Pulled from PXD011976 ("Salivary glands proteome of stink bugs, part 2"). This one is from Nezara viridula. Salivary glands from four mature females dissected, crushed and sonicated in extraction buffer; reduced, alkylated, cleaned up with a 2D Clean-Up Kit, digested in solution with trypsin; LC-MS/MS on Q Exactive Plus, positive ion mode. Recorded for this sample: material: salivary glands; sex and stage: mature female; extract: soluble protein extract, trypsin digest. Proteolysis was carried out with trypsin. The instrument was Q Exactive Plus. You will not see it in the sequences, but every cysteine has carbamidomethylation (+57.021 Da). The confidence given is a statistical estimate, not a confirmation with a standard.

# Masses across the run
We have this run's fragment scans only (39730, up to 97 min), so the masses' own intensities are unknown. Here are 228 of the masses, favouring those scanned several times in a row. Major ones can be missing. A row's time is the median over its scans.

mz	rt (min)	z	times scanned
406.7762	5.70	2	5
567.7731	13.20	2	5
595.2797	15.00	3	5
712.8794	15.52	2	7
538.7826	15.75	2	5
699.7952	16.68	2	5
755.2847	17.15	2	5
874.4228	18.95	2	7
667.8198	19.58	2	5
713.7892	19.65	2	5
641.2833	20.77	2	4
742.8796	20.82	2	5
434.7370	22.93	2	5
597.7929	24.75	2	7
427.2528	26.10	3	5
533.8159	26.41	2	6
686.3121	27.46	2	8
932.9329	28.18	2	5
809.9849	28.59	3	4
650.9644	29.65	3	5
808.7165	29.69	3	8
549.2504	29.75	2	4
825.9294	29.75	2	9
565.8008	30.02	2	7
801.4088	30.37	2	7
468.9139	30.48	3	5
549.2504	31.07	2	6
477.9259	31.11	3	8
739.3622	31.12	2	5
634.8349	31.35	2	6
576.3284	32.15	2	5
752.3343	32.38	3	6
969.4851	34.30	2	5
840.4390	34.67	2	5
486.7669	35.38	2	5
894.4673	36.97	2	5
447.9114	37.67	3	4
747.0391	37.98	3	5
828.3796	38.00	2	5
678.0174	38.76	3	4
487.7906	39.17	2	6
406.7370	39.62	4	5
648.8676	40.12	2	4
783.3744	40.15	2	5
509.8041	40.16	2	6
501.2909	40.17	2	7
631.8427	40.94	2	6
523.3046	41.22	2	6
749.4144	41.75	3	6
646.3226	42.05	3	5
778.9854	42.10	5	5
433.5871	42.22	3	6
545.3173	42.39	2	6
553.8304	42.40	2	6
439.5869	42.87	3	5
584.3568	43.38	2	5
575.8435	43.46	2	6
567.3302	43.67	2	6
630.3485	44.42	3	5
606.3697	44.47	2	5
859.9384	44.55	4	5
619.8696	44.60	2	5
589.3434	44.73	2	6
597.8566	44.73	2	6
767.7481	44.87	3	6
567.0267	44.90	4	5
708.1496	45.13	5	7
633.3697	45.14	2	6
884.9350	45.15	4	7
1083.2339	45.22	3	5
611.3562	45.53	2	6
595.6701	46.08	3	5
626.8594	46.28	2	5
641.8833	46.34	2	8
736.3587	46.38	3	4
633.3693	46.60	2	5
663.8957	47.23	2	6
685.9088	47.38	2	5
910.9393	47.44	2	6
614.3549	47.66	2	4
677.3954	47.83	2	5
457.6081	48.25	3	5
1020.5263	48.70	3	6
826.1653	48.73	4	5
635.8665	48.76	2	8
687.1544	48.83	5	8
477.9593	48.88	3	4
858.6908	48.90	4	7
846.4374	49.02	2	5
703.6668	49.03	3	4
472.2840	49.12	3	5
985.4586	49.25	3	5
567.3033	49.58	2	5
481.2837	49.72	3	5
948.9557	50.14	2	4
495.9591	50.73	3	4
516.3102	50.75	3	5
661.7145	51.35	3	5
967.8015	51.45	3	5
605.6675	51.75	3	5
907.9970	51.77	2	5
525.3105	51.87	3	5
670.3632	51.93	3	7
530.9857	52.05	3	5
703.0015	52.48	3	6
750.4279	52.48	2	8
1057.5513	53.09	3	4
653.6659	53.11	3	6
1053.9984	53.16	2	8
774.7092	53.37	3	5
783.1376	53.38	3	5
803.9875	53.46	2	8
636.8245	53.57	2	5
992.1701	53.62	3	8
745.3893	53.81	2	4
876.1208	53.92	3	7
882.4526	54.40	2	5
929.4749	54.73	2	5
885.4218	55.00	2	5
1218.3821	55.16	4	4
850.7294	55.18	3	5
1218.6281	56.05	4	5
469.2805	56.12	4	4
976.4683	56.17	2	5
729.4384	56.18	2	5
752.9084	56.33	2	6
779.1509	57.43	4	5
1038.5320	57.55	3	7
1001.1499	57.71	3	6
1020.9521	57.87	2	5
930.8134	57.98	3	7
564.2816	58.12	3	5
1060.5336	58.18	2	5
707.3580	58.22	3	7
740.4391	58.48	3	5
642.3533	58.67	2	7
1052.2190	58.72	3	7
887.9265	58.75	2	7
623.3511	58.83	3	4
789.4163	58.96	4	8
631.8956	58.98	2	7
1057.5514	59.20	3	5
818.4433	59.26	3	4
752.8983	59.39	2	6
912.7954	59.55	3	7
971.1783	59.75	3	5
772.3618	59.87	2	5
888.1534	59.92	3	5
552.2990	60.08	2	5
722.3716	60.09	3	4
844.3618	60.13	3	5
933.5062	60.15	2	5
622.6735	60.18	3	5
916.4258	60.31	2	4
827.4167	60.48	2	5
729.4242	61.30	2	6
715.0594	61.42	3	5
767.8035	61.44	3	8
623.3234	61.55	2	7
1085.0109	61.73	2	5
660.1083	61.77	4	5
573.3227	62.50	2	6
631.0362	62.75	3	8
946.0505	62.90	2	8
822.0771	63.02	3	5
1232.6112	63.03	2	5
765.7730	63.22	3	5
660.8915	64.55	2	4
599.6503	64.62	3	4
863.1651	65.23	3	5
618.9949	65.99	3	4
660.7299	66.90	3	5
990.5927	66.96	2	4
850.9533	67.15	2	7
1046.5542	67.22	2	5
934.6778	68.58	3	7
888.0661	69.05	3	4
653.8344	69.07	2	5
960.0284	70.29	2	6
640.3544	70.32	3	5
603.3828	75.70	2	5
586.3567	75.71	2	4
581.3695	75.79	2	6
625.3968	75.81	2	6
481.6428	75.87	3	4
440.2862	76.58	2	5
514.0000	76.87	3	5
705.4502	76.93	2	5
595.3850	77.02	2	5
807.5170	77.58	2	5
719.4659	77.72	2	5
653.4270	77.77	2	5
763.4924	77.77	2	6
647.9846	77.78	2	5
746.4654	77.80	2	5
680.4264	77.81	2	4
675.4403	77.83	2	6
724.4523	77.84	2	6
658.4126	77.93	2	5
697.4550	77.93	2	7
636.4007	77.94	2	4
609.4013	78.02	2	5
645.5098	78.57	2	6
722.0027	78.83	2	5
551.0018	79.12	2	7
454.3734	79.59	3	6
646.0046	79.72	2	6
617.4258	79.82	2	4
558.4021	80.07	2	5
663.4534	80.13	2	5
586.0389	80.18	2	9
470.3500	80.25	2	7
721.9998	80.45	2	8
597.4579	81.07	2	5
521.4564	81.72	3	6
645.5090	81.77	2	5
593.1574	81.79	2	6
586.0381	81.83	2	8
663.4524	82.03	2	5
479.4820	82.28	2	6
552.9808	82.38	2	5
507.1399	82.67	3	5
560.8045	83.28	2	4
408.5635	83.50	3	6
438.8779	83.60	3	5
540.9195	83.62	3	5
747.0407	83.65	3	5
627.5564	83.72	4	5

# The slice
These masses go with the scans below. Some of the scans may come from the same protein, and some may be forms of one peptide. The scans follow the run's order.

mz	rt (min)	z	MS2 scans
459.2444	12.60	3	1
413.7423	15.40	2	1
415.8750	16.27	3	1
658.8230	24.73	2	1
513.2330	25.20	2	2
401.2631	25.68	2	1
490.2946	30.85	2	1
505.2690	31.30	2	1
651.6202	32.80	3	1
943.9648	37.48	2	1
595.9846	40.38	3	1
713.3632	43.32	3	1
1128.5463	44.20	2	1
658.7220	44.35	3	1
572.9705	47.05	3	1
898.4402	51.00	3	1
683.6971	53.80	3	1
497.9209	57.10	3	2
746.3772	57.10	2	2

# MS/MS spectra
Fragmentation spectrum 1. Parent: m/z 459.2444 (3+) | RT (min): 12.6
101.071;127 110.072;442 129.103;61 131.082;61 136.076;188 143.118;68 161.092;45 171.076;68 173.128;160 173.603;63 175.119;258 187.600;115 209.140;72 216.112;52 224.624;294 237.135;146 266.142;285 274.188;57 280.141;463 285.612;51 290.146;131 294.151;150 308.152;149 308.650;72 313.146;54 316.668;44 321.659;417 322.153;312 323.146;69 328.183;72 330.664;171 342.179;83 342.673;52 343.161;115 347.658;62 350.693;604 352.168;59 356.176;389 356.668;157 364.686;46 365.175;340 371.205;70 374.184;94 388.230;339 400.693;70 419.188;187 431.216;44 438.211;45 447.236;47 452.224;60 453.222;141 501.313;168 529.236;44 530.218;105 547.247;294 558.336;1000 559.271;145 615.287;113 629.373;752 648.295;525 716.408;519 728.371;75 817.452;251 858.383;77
Peaks accounted for:
| m/z | ion |
|---|---|
| 175.119 | y1 +R |
| 274.188 | y2 +V |
| 388.230 | y3 +N |
| 501.313 | y4 +I |
| 558.336 | y5 +G |
| 629.373 | y6 +A |
| 716.408 | y7 +S |
| 817.452 | y8 +T |
| 237.135 | b2 +HV |
| 187.600 | b3 2+ +H |
| 431.216 | b4 +G |
| 216.112 | b4 2+ |
| 559.271 | b5 +Q |
| 280.141 | b5 2+ |
| 330.664 | b6 2+ +T |
| 374.184 | b7 2+ +S |
| 438.211 | b9 2+ +AG |
| 371.205 | y3-NH3 |
| 321.659 | b6-H2O 2+ |
| 322.153 | b6-NH3 2+ |
| 365.175 | b7-H2O 2+ |
| 400.693 | b8-H2O 2+ |
| 858.383 | b9-NH3 |
| 209.140 | a2 |
| 323.146 | internal-HGQ |
| 101.071 | immonium Q |
| 110.072 | immonium H |
Best candidate: HVHGQTSAGINVR
Confidence in the match: near certain
Probable second peptide in the scan: HKGEYLTQEDR, charge 3, m/z 459.23; its peaks: y2 290.146, y3 419.188, b4 452.224, y4 547.247, b5 615.287, y5 648.295, b6 728.371

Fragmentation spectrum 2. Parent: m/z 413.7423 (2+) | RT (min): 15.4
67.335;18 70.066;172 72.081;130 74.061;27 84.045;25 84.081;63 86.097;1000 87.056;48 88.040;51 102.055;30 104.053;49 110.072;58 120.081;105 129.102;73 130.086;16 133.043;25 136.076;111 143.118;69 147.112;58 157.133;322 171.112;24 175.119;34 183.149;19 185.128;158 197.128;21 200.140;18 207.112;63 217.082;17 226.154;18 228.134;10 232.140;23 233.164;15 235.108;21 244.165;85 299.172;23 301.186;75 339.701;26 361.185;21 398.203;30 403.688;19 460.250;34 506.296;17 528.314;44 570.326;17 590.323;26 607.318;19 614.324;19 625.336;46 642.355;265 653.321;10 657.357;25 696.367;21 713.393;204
Peaks accounted for:
| m/z | ion |
|---|---|
| 147.112 | y1 +K |
| 244.165 | y2 +P |
| 301.186 | y3 +G |
| 528.314 | y5 +IN |
| 642.355 | y6 +N |
| 713.393 | y7 +A |
| 185.128 | b2 +LA |
| 299.172 | b3 +N |
| 129.102 | y1-H2O |
| 130.086 | y1-NH3 |
| 226.154 | y2-H2O |
| 398.203 | y4-NH3 |
| 696.367 | y7-NH3 |
| 157.133 | a2 |
| 200.140 | internal-NI-CO |
| 228.134 | internal-NI |
| 70.066 | immonium P |
| 84.081 | immonium K-NH3 |
| 86.097 | immonium L/I |
| 87.056 | immonium N |
Best candidate: LANINGPK
Confidence in the match: near certain

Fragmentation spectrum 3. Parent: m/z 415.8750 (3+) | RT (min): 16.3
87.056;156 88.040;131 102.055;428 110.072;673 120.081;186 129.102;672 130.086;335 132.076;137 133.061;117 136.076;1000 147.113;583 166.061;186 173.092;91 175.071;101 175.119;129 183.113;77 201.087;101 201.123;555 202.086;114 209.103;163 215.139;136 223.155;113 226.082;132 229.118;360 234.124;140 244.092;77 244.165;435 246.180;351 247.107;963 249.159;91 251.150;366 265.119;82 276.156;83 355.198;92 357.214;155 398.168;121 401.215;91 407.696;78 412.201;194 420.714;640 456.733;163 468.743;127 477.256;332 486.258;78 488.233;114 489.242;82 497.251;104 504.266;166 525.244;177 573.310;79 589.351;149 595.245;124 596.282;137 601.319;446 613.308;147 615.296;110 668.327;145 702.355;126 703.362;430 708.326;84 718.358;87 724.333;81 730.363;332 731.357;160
Peaks accounted for:
| m/z | ion |
|---|---|
| 147.113 | y1 +K |
| 246.180 | y2 +V |
| 504.266 | y4 +EE |
| 703.362 | y6 +AQ |
| 420.714 | y7 2+ +H |
| 477.256 | y8 2+ +L |
| 129.102 | y1-H2O |
| 130.086 | y1-NH3 |
| 357.214 | y3-H2O |
| 486.258 | y4-H2O |
| 615.296 | y5-NH3 |
| 412.201 | y7-NH3 2+ |
| 468.743 | y8-NH3 2+ |
| 525.244 | b4-H2O |
| 596.282 | b5-H2O |
| 102.055 | a1 |
| 265.119 | a2 |
| 201.123 | internal-EV-CO |
| 209.103 | internal-HA |
| 223.155 | internal-LH-CO |
| 229.118 | internal-EV |
| 251.150 | internal-LH |
| 110.072 | immonium H |
| 136.076 | immonium Y |
Best candidate: EYLHAQEEVK
Confidence in the match: near certain

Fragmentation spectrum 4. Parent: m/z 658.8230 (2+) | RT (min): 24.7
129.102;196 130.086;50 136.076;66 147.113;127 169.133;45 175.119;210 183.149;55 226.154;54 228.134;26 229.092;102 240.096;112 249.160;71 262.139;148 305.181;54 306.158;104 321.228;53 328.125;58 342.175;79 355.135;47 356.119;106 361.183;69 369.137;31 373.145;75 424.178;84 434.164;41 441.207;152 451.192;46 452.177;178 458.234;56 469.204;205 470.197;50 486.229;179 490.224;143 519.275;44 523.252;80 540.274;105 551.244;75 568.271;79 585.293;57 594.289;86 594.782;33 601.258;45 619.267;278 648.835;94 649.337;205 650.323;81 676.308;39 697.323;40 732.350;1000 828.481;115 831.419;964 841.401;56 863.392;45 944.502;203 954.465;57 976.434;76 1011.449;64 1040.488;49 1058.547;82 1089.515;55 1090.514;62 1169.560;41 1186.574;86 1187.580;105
Peaks accounted for:
| m/z | ion |
|---|---|
| 175.119 | y1 +R |
| 361.183 | y3 +AD |
| 490.224 | y4 +E |
| 619.267 | y5 +E |
| 732.350 | y6 +L |
| 831.419 | y7 +V |
| 944.502 | y8 +L |
| 1058.547 | y9 +N |
| 373.145 | b4 |
| 486.229 | b5 +L |
| 585.293 | b6 +V |
| 601.258 | y5-H2O |
| 355.135 | b4-H2O |
| 356.119 | b4-NH3 |
| 469.204 | b5-NH3 |
| 568.271 | b6-NH3 |
| 458.234 | a5 |
| 228.134 | internal-NL |
| 229.092 | internal-NN |
| 342.175 | internal-NNL |
Best candidate: GSNNLVLEEADR
Confidence in the match: near certain

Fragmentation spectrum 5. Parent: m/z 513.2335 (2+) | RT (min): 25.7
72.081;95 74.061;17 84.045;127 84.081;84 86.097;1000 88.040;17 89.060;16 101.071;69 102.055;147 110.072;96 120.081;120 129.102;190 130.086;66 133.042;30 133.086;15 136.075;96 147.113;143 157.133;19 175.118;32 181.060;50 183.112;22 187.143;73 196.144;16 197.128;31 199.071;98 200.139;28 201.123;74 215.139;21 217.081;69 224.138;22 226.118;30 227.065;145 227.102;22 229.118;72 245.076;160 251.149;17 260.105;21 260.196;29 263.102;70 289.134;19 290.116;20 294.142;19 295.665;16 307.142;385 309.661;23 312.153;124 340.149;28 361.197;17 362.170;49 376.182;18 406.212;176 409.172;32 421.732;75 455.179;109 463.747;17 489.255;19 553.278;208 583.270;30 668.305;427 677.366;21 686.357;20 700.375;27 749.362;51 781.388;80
Peaks accounted for:
| m/z | ion |
|---|---|
| 147.113 | y1 +K |
| 307.142 | y2 +C |
| 406.212 | y3 +V |
| 553.278 | y4 +F |
| 668.305 | y5 +D |
| 781.388 | y6 +I |
| 245.076 | b2 +ED |
| 129.102 | y1-H2O |
| 130.086 | y1-NH3 |
| 289.134 | y2-H2O |
| 290.116 | y2-NH3 |
| 227.065 | b2-H2O |
| 340.149 | b3-H2O |
| 455.179 | b4-H2O |
| 102.055 | a1 |
| 217.081 | a2 |
| 201.123 | internal-DI-CO |
| 229.118 | internal-DI |
| 260.105 | internal-VC |
| 263.102 | internal-DF |
| 362.170 | internal-DFV |
| 72.081 | immonium V |
| 84.045 | immonium E-H2O |
| 84.081 | immonium K-NH3 |
| 86.097 | immonium L/I |
| 88.040 | immonium D |
| 120.081 | immonium F |
| 133.042 | immonium C(cam) |
Best candidate: EDIDFVCK
Confidence in the match: near certain

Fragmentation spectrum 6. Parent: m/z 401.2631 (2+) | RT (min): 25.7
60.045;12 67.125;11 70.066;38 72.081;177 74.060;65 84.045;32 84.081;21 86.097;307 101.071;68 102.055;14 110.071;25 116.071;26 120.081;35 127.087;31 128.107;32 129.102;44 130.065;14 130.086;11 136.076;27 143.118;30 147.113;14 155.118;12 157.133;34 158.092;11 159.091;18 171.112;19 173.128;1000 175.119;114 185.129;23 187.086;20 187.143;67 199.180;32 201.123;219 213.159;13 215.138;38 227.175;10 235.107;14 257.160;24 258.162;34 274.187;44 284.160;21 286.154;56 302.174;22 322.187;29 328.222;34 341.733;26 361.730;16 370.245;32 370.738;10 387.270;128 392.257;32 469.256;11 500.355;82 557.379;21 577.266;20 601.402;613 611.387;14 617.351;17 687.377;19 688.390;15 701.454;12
Peaks accounted for:
| m/z | ion |
|---|---|
| 175.119 | y1 +R |
| 274.187 | y2 +V |
| 387.270 | y3 +L |
| 500.355 | y4 +I |
| 601.402 | y5 +T |
| 201.123 | b2 +TV |
| 302.174 | b3 +T |
| 158.092 | y1-NH3 |
| 257.160 | y2-NH3 |
| 370.245 | y3-NH3 |
| 341.733 | y6-H2O 2+ |
| 284.160 | b3-H2O |
| 74.060 | a1 |
| 173.128 | a2 |
| 392.257 | p-H2O 2+ |
| 187.143 | internal-TI-CO |
| 199.180 | internal-IL-CO |
| 213.159 | internal-LV |
| 215.138 | internal-TI |
| 227.175 | internal-IL |
| 328.222 | internal-TIL |
| 72.081 | immonium V |
| 86.097 | immonium L/I |
Best candidate: TVTILVR
Confidence in the match: very likely

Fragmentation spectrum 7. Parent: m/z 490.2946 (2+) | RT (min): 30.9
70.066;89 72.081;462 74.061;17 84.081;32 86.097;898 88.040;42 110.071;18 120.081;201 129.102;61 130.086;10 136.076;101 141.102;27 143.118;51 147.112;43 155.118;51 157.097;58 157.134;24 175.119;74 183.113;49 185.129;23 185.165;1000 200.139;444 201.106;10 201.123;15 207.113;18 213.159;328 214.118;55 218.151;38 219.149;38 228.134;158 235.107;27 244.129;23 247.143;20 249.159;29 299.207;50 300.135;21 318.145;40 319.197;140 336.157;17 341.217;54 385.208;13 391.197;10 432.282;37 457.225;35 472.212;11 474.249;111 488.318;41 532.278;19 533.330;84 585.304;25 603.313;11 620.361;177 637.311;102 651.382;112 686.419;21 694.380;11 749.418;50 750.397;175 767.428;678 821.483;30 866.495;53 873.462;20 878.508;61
Peaks accounted for:
| m/z | ion |
|---|---|
| 147.112 | y1 +K |
| 218.151 | y2 +A |
| 319.197 | y3 +T |
| 432.282 | y4 +I |
| 533.330 | y5 +T |
| 620.361 | y6 +S |
| 767.428 | y7 +F |
| 866.495 | y8 +V |
| 213.159 | b2 +LV |
| 129.102 | y1-H2O |
| 130.086 | y1-NH3 |
| 200.139 | y2-H2O |
| 201.123 | y2-NH3 |
| 749.418 | y7-H2O |
| 750.397 | y7-NH3 |
| 185.165 | a2 |
| 207.113 | internal-FS-CO |
| 219.149 | internal-VF-CO |
| 235.107 | internal-FS |
| 247.143 | internal-VF |
| 318.145 | internal-FST-H2O |
| 336.157 | internal-FST |
| 72.081 | immonium V |
| 74.061 | immonium T |
| 84.081 | immonium K-NH3 |
| 86.097 | immonium L/I |
| 120.081 | immonium F |
Best candidate: LVFSTITAK
Confidence in the match: near certain

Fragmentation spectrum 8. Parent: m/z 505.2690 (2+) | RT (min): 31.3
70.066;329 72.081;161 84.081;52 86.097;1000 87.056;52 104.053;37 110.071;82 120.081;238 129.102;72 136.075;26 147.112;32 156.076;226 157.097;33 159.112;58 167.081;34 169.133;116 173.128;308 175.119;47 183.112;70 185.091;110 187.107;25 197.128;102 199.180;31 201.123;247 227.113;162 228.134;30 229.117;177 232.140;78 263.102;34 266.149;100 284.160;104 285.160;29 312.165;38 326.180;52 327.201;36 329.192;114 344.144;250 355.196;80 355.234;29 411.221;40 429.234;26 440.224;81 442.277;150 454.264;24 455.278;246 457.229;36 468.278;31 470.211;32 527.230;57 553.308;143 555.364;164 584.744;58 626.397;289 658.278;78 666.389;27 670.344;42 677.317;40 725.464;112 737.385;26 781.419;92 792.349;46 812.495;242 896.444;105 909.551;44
Peaks accounted for:
| m/z | ion |
|---|---|
| 156.076 | y1 +H |
| 227.113 | y2 +A |
| 326.180 | y3 +V |
| 440.224 | y4 +N |
| 553.308 | y5 +L |
| 666.389 | y6 +I |
| 781.419 | y7 +D |
| 896.444 | y8 +D |
| 229.117 | b2 +ID |
| 344.144 | b3 +D |
| 457.229 | b4 +I |
| 201.123 | a2 |
| 429.234 | a4 |
| 228.134 | internal-LN |
| 327.201 | internal-LNV |
| 72.081 | immonium V |
| 86.097 | immonium L/I |
| 87.056 | immonium N |
| 110.071 | immonium H |
Best candidate: IDDILNVAH
Confidence in the match: near certain
Probable second peptide in the scan: VPSVAILPGR, charge 2, m/z 504.81; its peaks: y1 175.119, b2 197.128, y2 232.140, b3 284.160, y3 329.192, y4 442.277, b5 454.264, y6 626.397, y7 725.464, y8 812.495, y9 909.551

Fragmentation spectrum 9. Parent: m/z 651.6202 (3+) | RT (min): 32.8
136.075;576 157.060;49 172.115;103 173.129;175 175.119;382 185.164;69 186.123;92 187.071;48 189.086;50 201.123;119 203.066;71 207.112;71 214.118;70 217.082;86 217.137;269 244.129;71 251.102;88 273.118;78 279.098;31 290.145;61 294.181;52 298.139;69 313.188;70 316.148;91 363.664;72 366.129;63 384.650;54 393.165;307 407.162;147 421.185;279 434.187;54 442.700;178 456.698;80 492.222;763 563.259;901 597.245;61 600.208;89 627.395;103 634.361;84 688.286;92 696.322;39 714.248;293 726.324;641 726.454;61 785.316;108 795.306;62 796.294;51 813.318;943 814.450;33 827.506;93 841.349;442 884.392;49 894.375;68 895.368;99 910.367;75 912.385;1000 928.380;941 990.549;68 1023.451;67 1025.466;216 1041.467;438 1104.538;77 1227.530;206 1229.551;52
Peaks accounted for:
| m/z | ion |
|---|---|
| 175.119 | y1 +R |
| 290.145 | y2 +D |
| 421.185 | y3 +M |
| 492.222 | y4 +A |
| 563.259 | y5 +A |
| 726.324 | y6 +Y |
| 363.664 | y6 2+ |
| 841.349 | y7 +D |
| 928.380 | y8 +S |
| 1041.467 | y9 +I |
| 217.082 | b2 +TD |
| 600.208 | b5 +MDH |
| 714.248 | b6 +N |
| 813.318 | b7 +V |
| 407.162 | b7 2+ |
| 912.385 | b8 +V |
| 456.698 | b8 2+ |
| 1025.466 | b9 +I |
| 1227.530 | b11 +SD |
| 273.118 | y2-NH3 |
| 910.367 | y8-H2O |
| 1023.451 | y9-H2O |
| 795.306 | b7-H2O |
| 796.294 | b7-NH3 |
| 894.375 | b8-H2O |
| 189.086 | a2 |
| 884.392 | a8 |
| 173.129 | internal-IS-CO |
| 186.123 | internal-NV-CO |
| 201.123 | internal-IS |
| 203.066 | internal-SD |
| 214.118 | internal-NV |
| 251.102 | internal-DY-CO |
| 279.098 | internal-DY |
| 298.139 | internal-ISD-H2O |
| 313.188 | internal-NVV |
| 316.148 | internal-ISD |
| 366.129 | internal-SDY |
| 136.075 | immonium Y |
Best candidate: TDMDHNVVISDYAAMDR
Confidence in the match: near certain

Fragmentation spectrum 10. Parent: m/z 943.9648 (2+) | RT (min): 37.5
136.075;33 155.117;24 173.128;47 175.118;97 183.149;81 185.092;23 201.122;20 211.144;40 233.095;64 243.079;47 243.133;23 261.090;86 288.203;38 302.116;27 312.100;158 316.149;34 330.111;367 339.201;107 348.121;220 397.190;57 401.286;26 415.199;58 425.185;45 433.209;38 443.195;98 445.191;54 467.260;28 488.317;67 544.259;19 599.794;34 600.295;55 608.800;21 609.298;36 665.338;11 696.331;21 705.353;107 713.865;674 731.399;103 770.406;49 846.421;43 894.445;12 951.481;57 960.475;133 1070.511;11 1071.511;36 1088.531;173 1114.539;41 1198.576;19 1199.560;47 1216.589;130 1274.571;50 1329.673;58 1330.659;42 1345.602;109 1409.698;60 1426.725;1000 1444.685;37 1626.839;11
Peaks accounted for:
| m/z | ion |
|---|---|
| 175.118 | y1 +R |
| 288.203 | y2 +I |
| 401.286 | y3 +L |
| 488.317 | y4 +S |
| 731.399 | y6 +NE |
| 846.421 | y7 +D |
| 960.475 | y8 +N |
| 1088.531 | y9 +Q |
| 1216.589 | y10 +Q |
| 608.800 | y10 2+ |
| 1329.673 | y11 +L |
| 665.338 | y11 2+ |
| 1426.725 | y12 +P |
| 713.865 | y12 2+ |
| 770.406 | y13 2+ +I |
| 1626.839 | y14 +S |
| 261.090 | b2 +EM |
| 348.121 | b3 +S |
| 1070.511 | y9-H2O |
| 1071.511 | y9-NH3 |
| 1198.576 | y10-H2O |
| 1199.560 | y10-NH3 |
| 599.794 | y10-H2O 2+ |
| 1409.698 | y12-NH3 |
| 705.353 | y12-NH3 2+ |
| 243.079 | b2-H2O |
| 330.111 | b3-H2O |
| 443.195 | b4-H2O |
| 233.095 | a2 |
| 173.128 | internal-SI-CO |
| 183.149 | internal-IP-CO |
| 201.122 | internal-SI |
| 211.144 | internal-IP |
| 339.201 | internal-PLQ |
| 467.260 | internal-PLQQ |
| 696.331 | internal-PLQQND |
Best candidate: EMSIPLQQNDNESLIR
Confidence in the match: near certain
Probable second peptide in the scan: SDIEVACYGYEGIDAVK, charge 2, m/z 944.93; its peaks: b3 316.149, b4 445.191, b5 544.259, y9 951.481, y10 1114.539, y11 1274.571, y12 1345.602

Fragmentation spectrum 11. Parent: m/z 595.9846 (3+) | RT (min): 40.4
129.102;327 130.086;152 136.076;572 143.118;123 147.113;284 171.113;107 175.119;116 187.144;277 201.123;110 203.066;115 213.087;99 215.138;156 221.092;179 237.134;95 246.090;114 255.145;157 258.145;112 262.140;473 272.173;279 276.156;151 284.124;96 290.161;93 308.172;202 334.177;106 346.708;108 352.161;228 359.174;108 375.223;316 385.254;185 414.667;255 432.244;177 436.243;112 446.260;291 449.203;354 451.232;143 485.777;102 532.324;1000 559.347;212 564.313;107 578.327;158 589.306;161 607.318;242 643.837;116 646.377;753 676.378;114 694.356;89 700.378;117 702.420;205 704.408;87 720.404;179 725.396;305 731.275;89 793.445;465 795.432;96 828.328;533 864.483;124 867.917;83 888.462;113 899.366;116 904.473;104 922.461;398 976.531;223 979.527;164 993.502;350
Peaks accounted for:
| m/z | ion |
|---|---|
| 147.113 | y1 +K |
| 276.156 | y2 +E |
| 375.223 | y3 +V |
| 446.260 | y4 +A |
| 559.347 | y5 +I |
| 646.377 | y6 +S |
| 793.445 | y7 +F |
| 864.483 | y8 +A |
| 171.113 | b2 +GI |
| 308.172 | b3 +H |
| 607.318 | b6 +PTT |
| 720.404 | b7 +I |
| 922.461 | b9 +SD |
| 993.502 | b10 +A |
| 129.102 | y1-H2O |
| 130.086 | y1-NH3 |
| 258.145 | y2-H2O |
| 290.161 | b3-H2O |
| 589.306 | b6-H2O |
| 143.118 | a2 |
Best candidate: GIHPTTISDAFSIAVEK
Confidence in the match: near certain

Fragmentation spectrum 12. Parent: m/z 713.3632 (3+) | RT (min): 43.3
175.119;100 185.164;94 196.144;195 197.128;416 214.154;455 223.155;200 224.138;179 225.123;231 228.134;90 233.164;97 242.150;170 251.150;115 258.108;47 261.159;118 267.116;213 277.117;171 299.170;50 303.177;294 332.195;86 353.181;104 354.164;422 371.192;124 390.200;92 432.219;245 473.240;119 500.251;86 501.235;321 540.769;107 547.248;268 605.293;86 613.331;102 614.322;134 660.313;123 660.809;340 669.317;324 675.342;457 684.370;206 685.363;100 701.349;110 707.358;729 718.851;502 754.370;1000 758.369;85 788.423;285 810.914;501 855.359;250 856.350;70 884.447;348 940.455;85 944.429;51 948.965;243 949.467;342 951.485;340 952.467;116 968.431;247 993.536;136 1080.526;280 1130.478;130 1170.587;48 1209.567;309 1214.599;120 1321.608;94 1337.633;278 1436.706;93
Peaks accounted for:
| m/z | ion |
|---|---|
| 175.119 | y1 +R |
| 303.177 | y2 +Q |
| 432.219 | y3 +E |
| 547.248 | y4 +D |
| 675.342 | y5 +K |
| 788.423 | y6 +I |
| 951.485 | y7 +Y |
| 1080.526 | y8 +E |
| 540.769 | y8 2+ |
| 1209.567 | y9 +E |
| 605.293 | y9 2+ |
| 1337.633 | y10 +Q |
| 669.317 | y10 2+ |
| 1436.706 | y11 +V |
| 718.851 | y11 2+ |
| 754.370 | y12 2+ +A |
| 810.914 | y13 2+ +L |
| 884.447 | y14 2+ +F |
| 948.965 | y15 2+ +E |
| 242.150 | b2 +QL |
| 371.192 | b3 +E |
| 660.313 | y10-H2O 2+ |
| 660.809 | y10-NH3 2+ |
| 940.455 | y15-NH3 2+ |
| 224.138 | b2-H2O |
| 225.123 | b2-NH3 |
| 353.181 | b3-H2O |
| 354.164 | b3-NH3 |
| 500.251 | b4-H2O |
| 501.235 | b4-NH3 |
| 613.331 | b5-H2O |
| 614.322 | b5-NH3 |
| 684.370 | b6-H2O |
| 214.154 | a2 |
| 707.358 | p-H2O 3+ |
| 228.134 | internal-VQ |
| 233.164 | internal-FL-CO |
| 258.108 | internal-QE |
| 261.159 | internal-FL |
| 277.117 | internal-EF |
| 299.170 | internal-AVQ |
| 332.195 | internal-FLA |
| 390.200 | internal-LEF |
| 949.467 | y15 2+ isotope |
Best candidate: QLEFLAVQEEYIKDEQR
Confidence in the match: near certain

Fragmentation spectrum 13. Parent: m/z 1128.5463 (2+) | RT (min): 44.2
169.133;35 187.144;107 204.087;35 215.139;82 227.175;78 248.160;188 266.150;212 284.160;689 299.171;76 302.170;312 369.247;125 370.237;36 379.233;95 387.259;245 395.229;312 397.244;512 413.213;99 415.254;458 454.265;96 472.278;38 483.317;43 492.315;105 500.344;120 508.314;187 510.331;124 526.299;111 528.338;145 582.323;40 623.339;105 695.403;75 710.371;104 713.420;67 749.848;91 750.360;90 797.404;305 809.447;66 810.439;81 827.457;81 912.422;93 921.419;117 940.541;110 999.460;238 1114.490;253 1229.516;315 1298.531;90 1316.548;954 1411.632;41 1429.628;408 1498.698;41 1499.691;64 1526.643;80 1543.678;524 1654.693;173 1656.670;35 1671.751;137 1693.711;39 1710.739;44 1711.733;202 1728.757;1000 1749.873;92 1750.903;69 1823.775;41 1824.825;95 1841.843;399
Peaks accounted for:
| m/z | ion |
|---|---|
| 248.160 | y2 +TK |
| 395.229 | y3 +F |
| 508.314 | y4 +L |
| 623.339 | y5 +D |
| 710.371 | y6 +S |
| 797.404 | y7 +S |
| 912.422 | y8 +D |
| 999.460 | y9 +S |
| 1114.490 | y10 +D |
| 1229.516 | y11 +D |
| 1316.548 | y12 +S |
| 1429.628 | y13 +L |
| 1543.678 | y14 +N |
| 1728.757 | y16 +GQ |
| 1841.843 | y17 +L |
| 921.419 | y17 2+ |
| 302.170 | b3 +LST |
| 415.254 | b4 +I |
| 528.338 | b5 +L |
| 713.420 | b7 +GQ |
| 827.457 | b8 +N |
| 940.541 | b9 +L |
| 1298.531 | y12-H2O |
| 1411.632 | y13-H2O |
| 1526.643 | y14-NH3 |
| 1654.693 | y15-NH3 |
| 1710.739 | y16-H2O |
| 1711.733 | y16-NH3 |
| 1824.825 | y17-NH3 |
| 284.160 | b3-H2O |
| 397.244 | b4-H2O |
| 510.331 | b5-H2O |
| 695.403 | b7-H2O |
| 809.447 | b8-H2O |
| 810.439 | b8-NH3 |
| 387.259 | a4 |
| 500.344 | a5 |
| 187.144 | internal-TI-CO |
| 215.139 | internal-TI |
| 227.175 | internal-IL |
| 299.171 | internal-LGQ |
| 413.213 | internal-LGQN |
Best candidate: LSTILGQNLSDDSDSSDLFTK
Confidence in the match: near certain

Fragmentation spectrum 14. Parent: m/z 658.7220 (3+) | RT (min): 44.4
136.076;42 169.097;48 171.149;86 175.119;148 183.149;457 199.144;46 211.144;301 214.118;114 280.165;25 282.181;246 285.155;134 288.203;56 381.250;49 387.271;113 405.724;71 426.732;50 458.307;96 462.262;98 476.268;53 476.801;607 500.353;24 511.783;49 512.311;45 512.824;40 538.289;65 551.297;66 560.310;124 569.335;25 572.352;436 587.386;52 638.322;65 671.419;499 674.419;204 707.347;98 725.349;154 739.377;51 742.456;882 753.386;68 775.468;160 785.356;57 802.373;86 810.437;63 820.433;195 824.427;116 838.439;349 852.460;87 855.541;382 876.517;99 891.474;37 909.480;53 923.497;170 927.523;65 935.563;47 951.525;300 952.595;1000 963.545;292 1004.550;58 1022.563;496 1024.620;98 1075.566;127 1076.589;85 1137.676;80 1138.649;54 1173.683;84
Peaks accounted for:
| m/z | ion |
|---|---|
| 175.119 | y1 +R |
| 288.203 | y2 +L |
| 387.271 | y3 +V |
| 458.307 | y4 +A |
| 572.352 | y5 +N |
| 671.419 | y6 +V |
| 742.456 | y7 +A |
| 855.541 | y8 +L |
| 952.595 | y9 +P |
| 476.801 | y9 2+ |
| 512.311 | y10 2+ +A |
| 199.144 | b2 +VV |
| 551.297 | b5 +SQH |
| 638.322 | b6 +S |
| 725.349 | b7 +S |
| 838.439 | b8 +I |
| 951.525 | b9 +L |
| 476.268 | b9 2+ |
| 1022.563 | b10 +A |
| 511.783 | b10 2+ |
| 560.310 | b11 2+ +P |
| 935.563 | y9-NH3 |
| 707.347 | b7-H2O |
| 820.433 | b8-H2O |
| 1004.550 | b10-H2O |
| 171.149 | a2 |
| 169.097 | internal-AP |
| 183.149 | internal-PL-CO |
| 211.144 | internal-PL |
| 214.118 | internal-VN |
| 282.181 | internal-LAP |
| 285.155 | internal-AVN |
| 381.250 | internal-PLAV |
Best candidate: VVSQHSSILAPLAVNAVLR
Confidence in the match: near certain

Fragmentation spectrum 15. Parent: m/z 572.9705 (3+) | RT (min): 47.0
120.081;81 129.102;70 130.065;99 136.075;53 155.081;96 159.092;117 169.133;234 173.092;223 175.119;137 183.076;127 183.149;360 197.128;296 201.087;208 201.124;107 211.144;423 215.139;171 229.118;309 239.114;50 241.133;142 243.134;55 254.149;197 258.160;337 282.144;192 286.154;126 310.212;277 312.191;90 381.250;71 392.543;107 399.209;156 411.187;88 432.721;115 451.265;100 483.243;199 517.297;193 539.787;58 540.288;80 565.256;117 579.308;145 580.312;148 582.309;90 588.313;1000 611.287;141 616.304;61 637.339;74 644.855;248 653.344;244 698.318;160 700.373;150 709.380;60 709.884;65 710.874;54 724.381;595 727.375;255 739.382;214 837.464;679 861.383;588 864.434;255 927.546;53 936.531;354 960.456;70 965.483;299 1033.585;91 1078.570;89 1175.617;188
Peaks accounted for:
| m/z | ion |
|---|---|
| 175.119 | y1 +R |
| 451.265 | y3 +LY |
| 580.312 | y4 +E |
| 727.375 | y5 +F |
| 864.434 | y6 +H |
| 432.721 | y6 2+ |
| 965.483 | y7 +T |
| 483.243 | y7 2+ |
| 1078.570 | y8 +L |
| 539.787 | y8 2+ |
| 1175.617 | y9 +P |
| 588.313 | y9 2+ |
| 644.855 | y10 2+ +L |
| 709.380 | y11 2+ +E |
| 201.087 | b2 +EA |
| 579.308 | y9-H2O 2+ |
| 700.373 | y11-H2O 2+ |
| 183.076 | b2-H2O |
| 282.144 | b3-H2O |
| 411.187 | b4-H2O |
| 173.092 | a2 |
| 312.191 | internal-PLT |
| 120.081 | immonium F |
| 136.075 | immonium Y |
| 709.884 | y11 2+ isotope |
Best candidate: EAVELPLTHFELYR
Confidence in the match: near certain
Probable second peptide in the scan: LPVIAAMIYR, charge 2, m/z 573.84; its peaks: b2 211.144, b3 310.212, y4 582.309, y5 653.344, y6 724.381, y7 837.464, y8 936.531, y9 1033.585

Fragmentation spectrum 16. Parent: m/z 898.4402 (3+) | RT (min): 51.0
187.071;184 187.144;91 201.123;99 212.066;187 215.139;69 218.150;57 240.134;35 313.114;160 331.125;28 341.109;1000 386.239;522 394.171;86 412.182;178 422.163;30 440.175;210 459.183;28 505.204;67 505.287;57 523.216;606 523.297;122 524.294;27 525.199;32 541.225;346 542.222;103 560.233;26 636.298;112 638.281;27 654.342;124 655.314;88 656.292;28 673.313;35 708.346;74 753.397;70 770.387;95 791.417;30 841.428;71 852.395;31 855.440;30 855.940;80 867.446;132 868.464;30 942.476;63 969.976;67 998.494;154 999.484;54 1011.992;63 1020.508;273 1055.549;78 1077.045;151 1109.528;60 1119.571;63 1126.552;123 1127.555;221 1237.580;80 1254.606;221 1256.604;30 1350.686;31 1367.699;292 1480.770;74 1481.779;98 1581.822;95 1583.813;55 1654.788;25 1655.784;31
Peaks accounted for:
| m/z | ion |
|---|---|
| 218.150 | y2 +AK |
| 386.239 | y4 +PA |
| 523.297 | y5 +H |
| 654.342 | y6 +M |
| 753.397 | y7 +V |
| 867.446 | y8 +N |
| 998.494 | y9 +M |
| 1126.552 | y10 +Q |
| 1254.606 | y11 +Q |
| 1367.699 | y12 +L |
| 1480.770 | y13 +I |
| 1581.822 | y14 +T |
| 791.417 | y14 2+ |
| 855.440 | y16 2+ +GA |
| 969.976 | y18 2+ +ND |
| 1020.508 | y19 2+ +T |
| 1077.045 | y20 2+ +I |
| 1127.555 | y21 2+ +T |
| 212.066 | b3 +GN[Ammonia-loss]G |
| 341.109 | b4 +E |
| 440.175 | b5 +V |
| 541.225 | b6 +T |
| 201.123 | y2-NH3 |
| 1109.528 | y10-NH3 |
| 1237.580 | y11-NH3 |
| 1350.686 | y12-NH3 |
| 1011.992 | y19-NH3 2+ |
| 422.163 | b5-H2O |
| 523.216 | b6-H2O |
| 636.298 | b7-H2O |
| 313.114 | a4 |
| 412.182 | a5 |
| 187.071 | internal-GE |
| 187.144 | internal-TI-CO |
| 215.139 | internal-TI |
| 240.134 | internal-PAA |
| 331.125 | internal-TND |
| 1481.779 | y13 isotope |
Best candidate: GN[Ammonia-loss]GEVTITNDGATILQQMNVMHPAAK
Confidence in the match: likely

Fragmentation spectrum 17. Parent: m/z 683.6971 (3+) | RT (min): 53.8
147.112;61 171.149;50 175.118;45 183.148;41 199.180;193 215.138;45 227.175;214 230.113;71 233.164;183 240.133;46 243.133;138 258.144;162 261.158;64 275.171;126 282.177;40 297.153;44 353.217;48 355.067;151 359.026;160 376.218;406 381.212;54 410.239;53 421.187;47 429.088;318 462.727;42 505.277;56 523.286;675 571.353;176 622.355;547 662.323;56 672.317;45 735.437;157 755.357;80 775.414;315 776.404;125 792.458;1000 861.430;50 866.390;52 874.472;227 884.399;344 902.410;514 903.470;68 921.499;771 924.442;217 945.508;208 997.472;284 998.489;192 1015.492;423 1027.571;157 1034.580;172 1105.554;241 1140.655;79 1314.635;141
Peaks accounted for:
| m/z | ion |
|---|---|
| 147.112 | y1 +K |
| 275.171 | y2 +Q |
| 376.218 | y3 +T |
| 523.286 | y4 +F |
| 622.355 | y5 +V |
| 735.437 | y6 +L |
| 792.458 | y7 +G |
| 921.499 | y8 +E |
| 1034.580 | y9 +I |
| 672.317 | b7 |
| 902.410 | b9 +TE |
| 1015.492 | b10 +L |
| 1314.635 | b13 +IEG |
| 258.144 | y2-NH3 |
| 505.277 | y4-H2O |
| 410.239 | b5-H2O |
| 755.357 | b8-H2O |
| 884.399 | b9-H2O |
| 997.472 | b10-H2O |
| 199.180 | internal-LI-CO |
| 215.138 | internal-EL-CO |
| 227.175 | internal-LI |
| 230.113 | internal-TQ |
| 243.133 | internal-EL |
Best candidate: LGGTVEDTELIEGLVFTQK
Confidence in the match: near certain

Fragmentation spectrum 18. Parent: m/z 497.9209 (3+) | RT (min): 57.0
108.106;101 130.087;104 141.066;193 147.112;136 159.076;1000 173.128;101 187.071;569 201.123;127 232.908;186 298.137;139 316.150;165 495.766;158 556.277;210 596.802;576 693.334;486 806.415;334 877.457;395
Peaks accounted for:
| m/z | ion |
|---|---|
| 147.112 | y1 +K |
| 556.277 | y4 +FFD |
| 693.334 | y5 +H |
| 806.415 | y6 +I |
| 877.457 | y7 +A |
| 495.766 | y8 2+ +L |
| 596.802 | y10 2+ +SD |
| 187.071 | b2 +DA |
| 130.087 | y1-NH3 |
| 159.076 | a2 |
| 173.128 | internal-LS-CO |
| 201.123 | internal-LS |
| 298.137 | internal-LSD-H2O |
| 316.150 | internal-LSD |
Best candidate: DALSDLAIHFFDK
Confidence in the match: near certain

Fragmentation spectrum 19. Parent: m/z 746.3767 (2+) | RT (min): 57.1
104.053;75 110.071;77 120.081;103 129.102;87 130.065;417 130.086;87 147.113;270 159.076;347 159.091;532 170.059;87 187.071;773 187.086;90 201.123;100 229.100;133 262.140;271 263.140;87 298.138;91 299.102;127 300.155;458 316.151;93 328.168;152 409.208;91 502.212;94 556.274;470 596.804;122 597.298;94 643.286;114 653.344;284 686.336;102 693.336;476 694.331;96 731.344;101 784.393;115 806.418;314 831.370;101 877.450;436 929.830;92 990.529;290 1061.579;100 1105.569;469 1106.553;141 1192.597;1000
The same neutral mass as scan 18, in a different charge state and at about the same time. The peaks in common include that scan's b2, y1, y4, y5, y6, y7 and y10 2+.
Peaks accounted for:
| m/z | ion |
|---|---|
| 147.113 | y1 +K |
| 262.140 | y2 +D |
| 409.208 | y3 +F |
| 556.274 | y4 +F |
| 693.336 | y5 +H |
| 806.418 | y6 +I |
| 877.450 | y7 +A |
| 990.529 | y8 +L |
| 1105.569 | y9 +D |
| 1192.597 | y10 +S |
| 596.804 | y10 2+ |
| 653.344 | y11 2+ +L |
| 187.071 | b2 +DA |
| 300.155 | b3 +L |
| 502.212 | b5 +SD |
| 686.336 | b7 +LA |
| 129.102 | y1-H2O |
| 130.086 | y1-NH3 |
| 159.076 | a2 |
| 201.123 | internal-LS |
| 298.138 | internal-LSD-H2O |
| 316.151 | internal-LSD |
| 110.071 | immonium H |
| 120.081 | immonium F |
Best candidate: DALSDLAIHFFDK
Confidence in the match: near certain

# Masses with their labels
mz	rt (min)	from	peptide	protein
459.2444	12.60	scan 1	HVHGQTSAGINVR	T-complex protein 1 subunit delta (A0A9P0MSY5)
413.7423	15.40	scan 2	LANINGPK	T-complex protein 1 subunit delta (A0A9P0MSY5)
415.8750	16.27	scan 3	EYLHAQEEVK	26S proteasome regulatory subunit 6B (A0A9P0H288)
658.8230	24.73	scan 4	GSNNLVLEEADR	T-complex protein 1 subunit delta (A0A9P0MSY5)
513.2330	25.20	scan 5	EDIDFVCK	T-complex protein 1 subunit delta (A0A9P0MSY5)
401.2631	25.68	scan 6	TVTILVR	T-complex protein 1 subunit delta (A0A9P0MSY5)
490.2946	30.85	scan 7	LVFSTITAK	26S proteasome regulatory subunit 6B (A0A9P0H288)
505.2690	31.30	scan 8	IDDILNVAH	T-complex protein 1 subunit delta (A0A9P0MSY5)
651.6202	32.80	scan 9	TDMDHNVVISDYAAMDR	T-complex protein 1 subunit delta (A0A9P0MSY5)
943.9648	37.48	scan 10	EMSIPLQQNDNESLIR	T-complex protein 1 subunit delta (A0A9P0MSY5)
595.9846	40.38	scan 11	GIHPTTISDAFSIAVEK	T-complex protein 1 subunit delta (A0A9P0MSY5)
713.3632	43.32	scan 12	QLEFLAVQEEYIKDEQR	26S proteasome regulatory subunit 6B (A0A9P0H288)
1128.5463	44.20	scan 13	LSTILGQNLSDDSDSSDLFTK	26S proteasome regulatory subunit 6B (A0A9P0H288)
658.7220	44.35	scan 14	VVSQHSSILAPLAVNAVLR	T-complex protein 1 subunit delta (A0A9P0MSY5)
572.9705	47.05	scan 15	EAVELPLTHFELYR	26S proteasome regulatory subunit 6B (A0A9P0H288)
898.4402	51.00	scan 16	GN[Ammonia-loss]GEVTITNDGATILQQMNVMHPAAK (uncertain)	T-complex protein 1 subunit delta (A0A9P0MSY5), if the peptide is right
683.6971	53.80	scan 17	LGGTVEDTELIEGLVFTQK	T-complex protein 1 subunit delta (A0A9P0MSY5)
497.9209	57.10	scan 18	DALSDLAIHFFDK	T-complex protein 1 subunit delta (A0A9P0MSY5)
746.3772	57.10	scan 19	DALSDLAIHFFDK	T-complex protein 1 subunit delta (A0A9P0MSY5)

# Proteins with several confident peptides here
- Scans 1, 2, 4, 5, 6, 8, 9, 10, 11, 14, 17, 18 and 19: 12 peptides of T-complex protein 1 subunit delta (NEZAVI_LOCUS12387, A0A9P0MSY5). These scans cover residues 119-135, 142-157, 167-185, 206-232, 251-267, 300-312, 324-331, 377-395, 476-488 and 524-532 of its 532 residues. Scan 16 may belong here too.
- Scans 3, 7, 12, 13 and 15: 5 peptides of 26S proteasome regulatory subunit 6B (NEZAVI_LOCUS3231, A0A9P0H288). These scans cover residues 20-40, 47-63, 68-77, 176-189 and 340-348 of its 415 residues.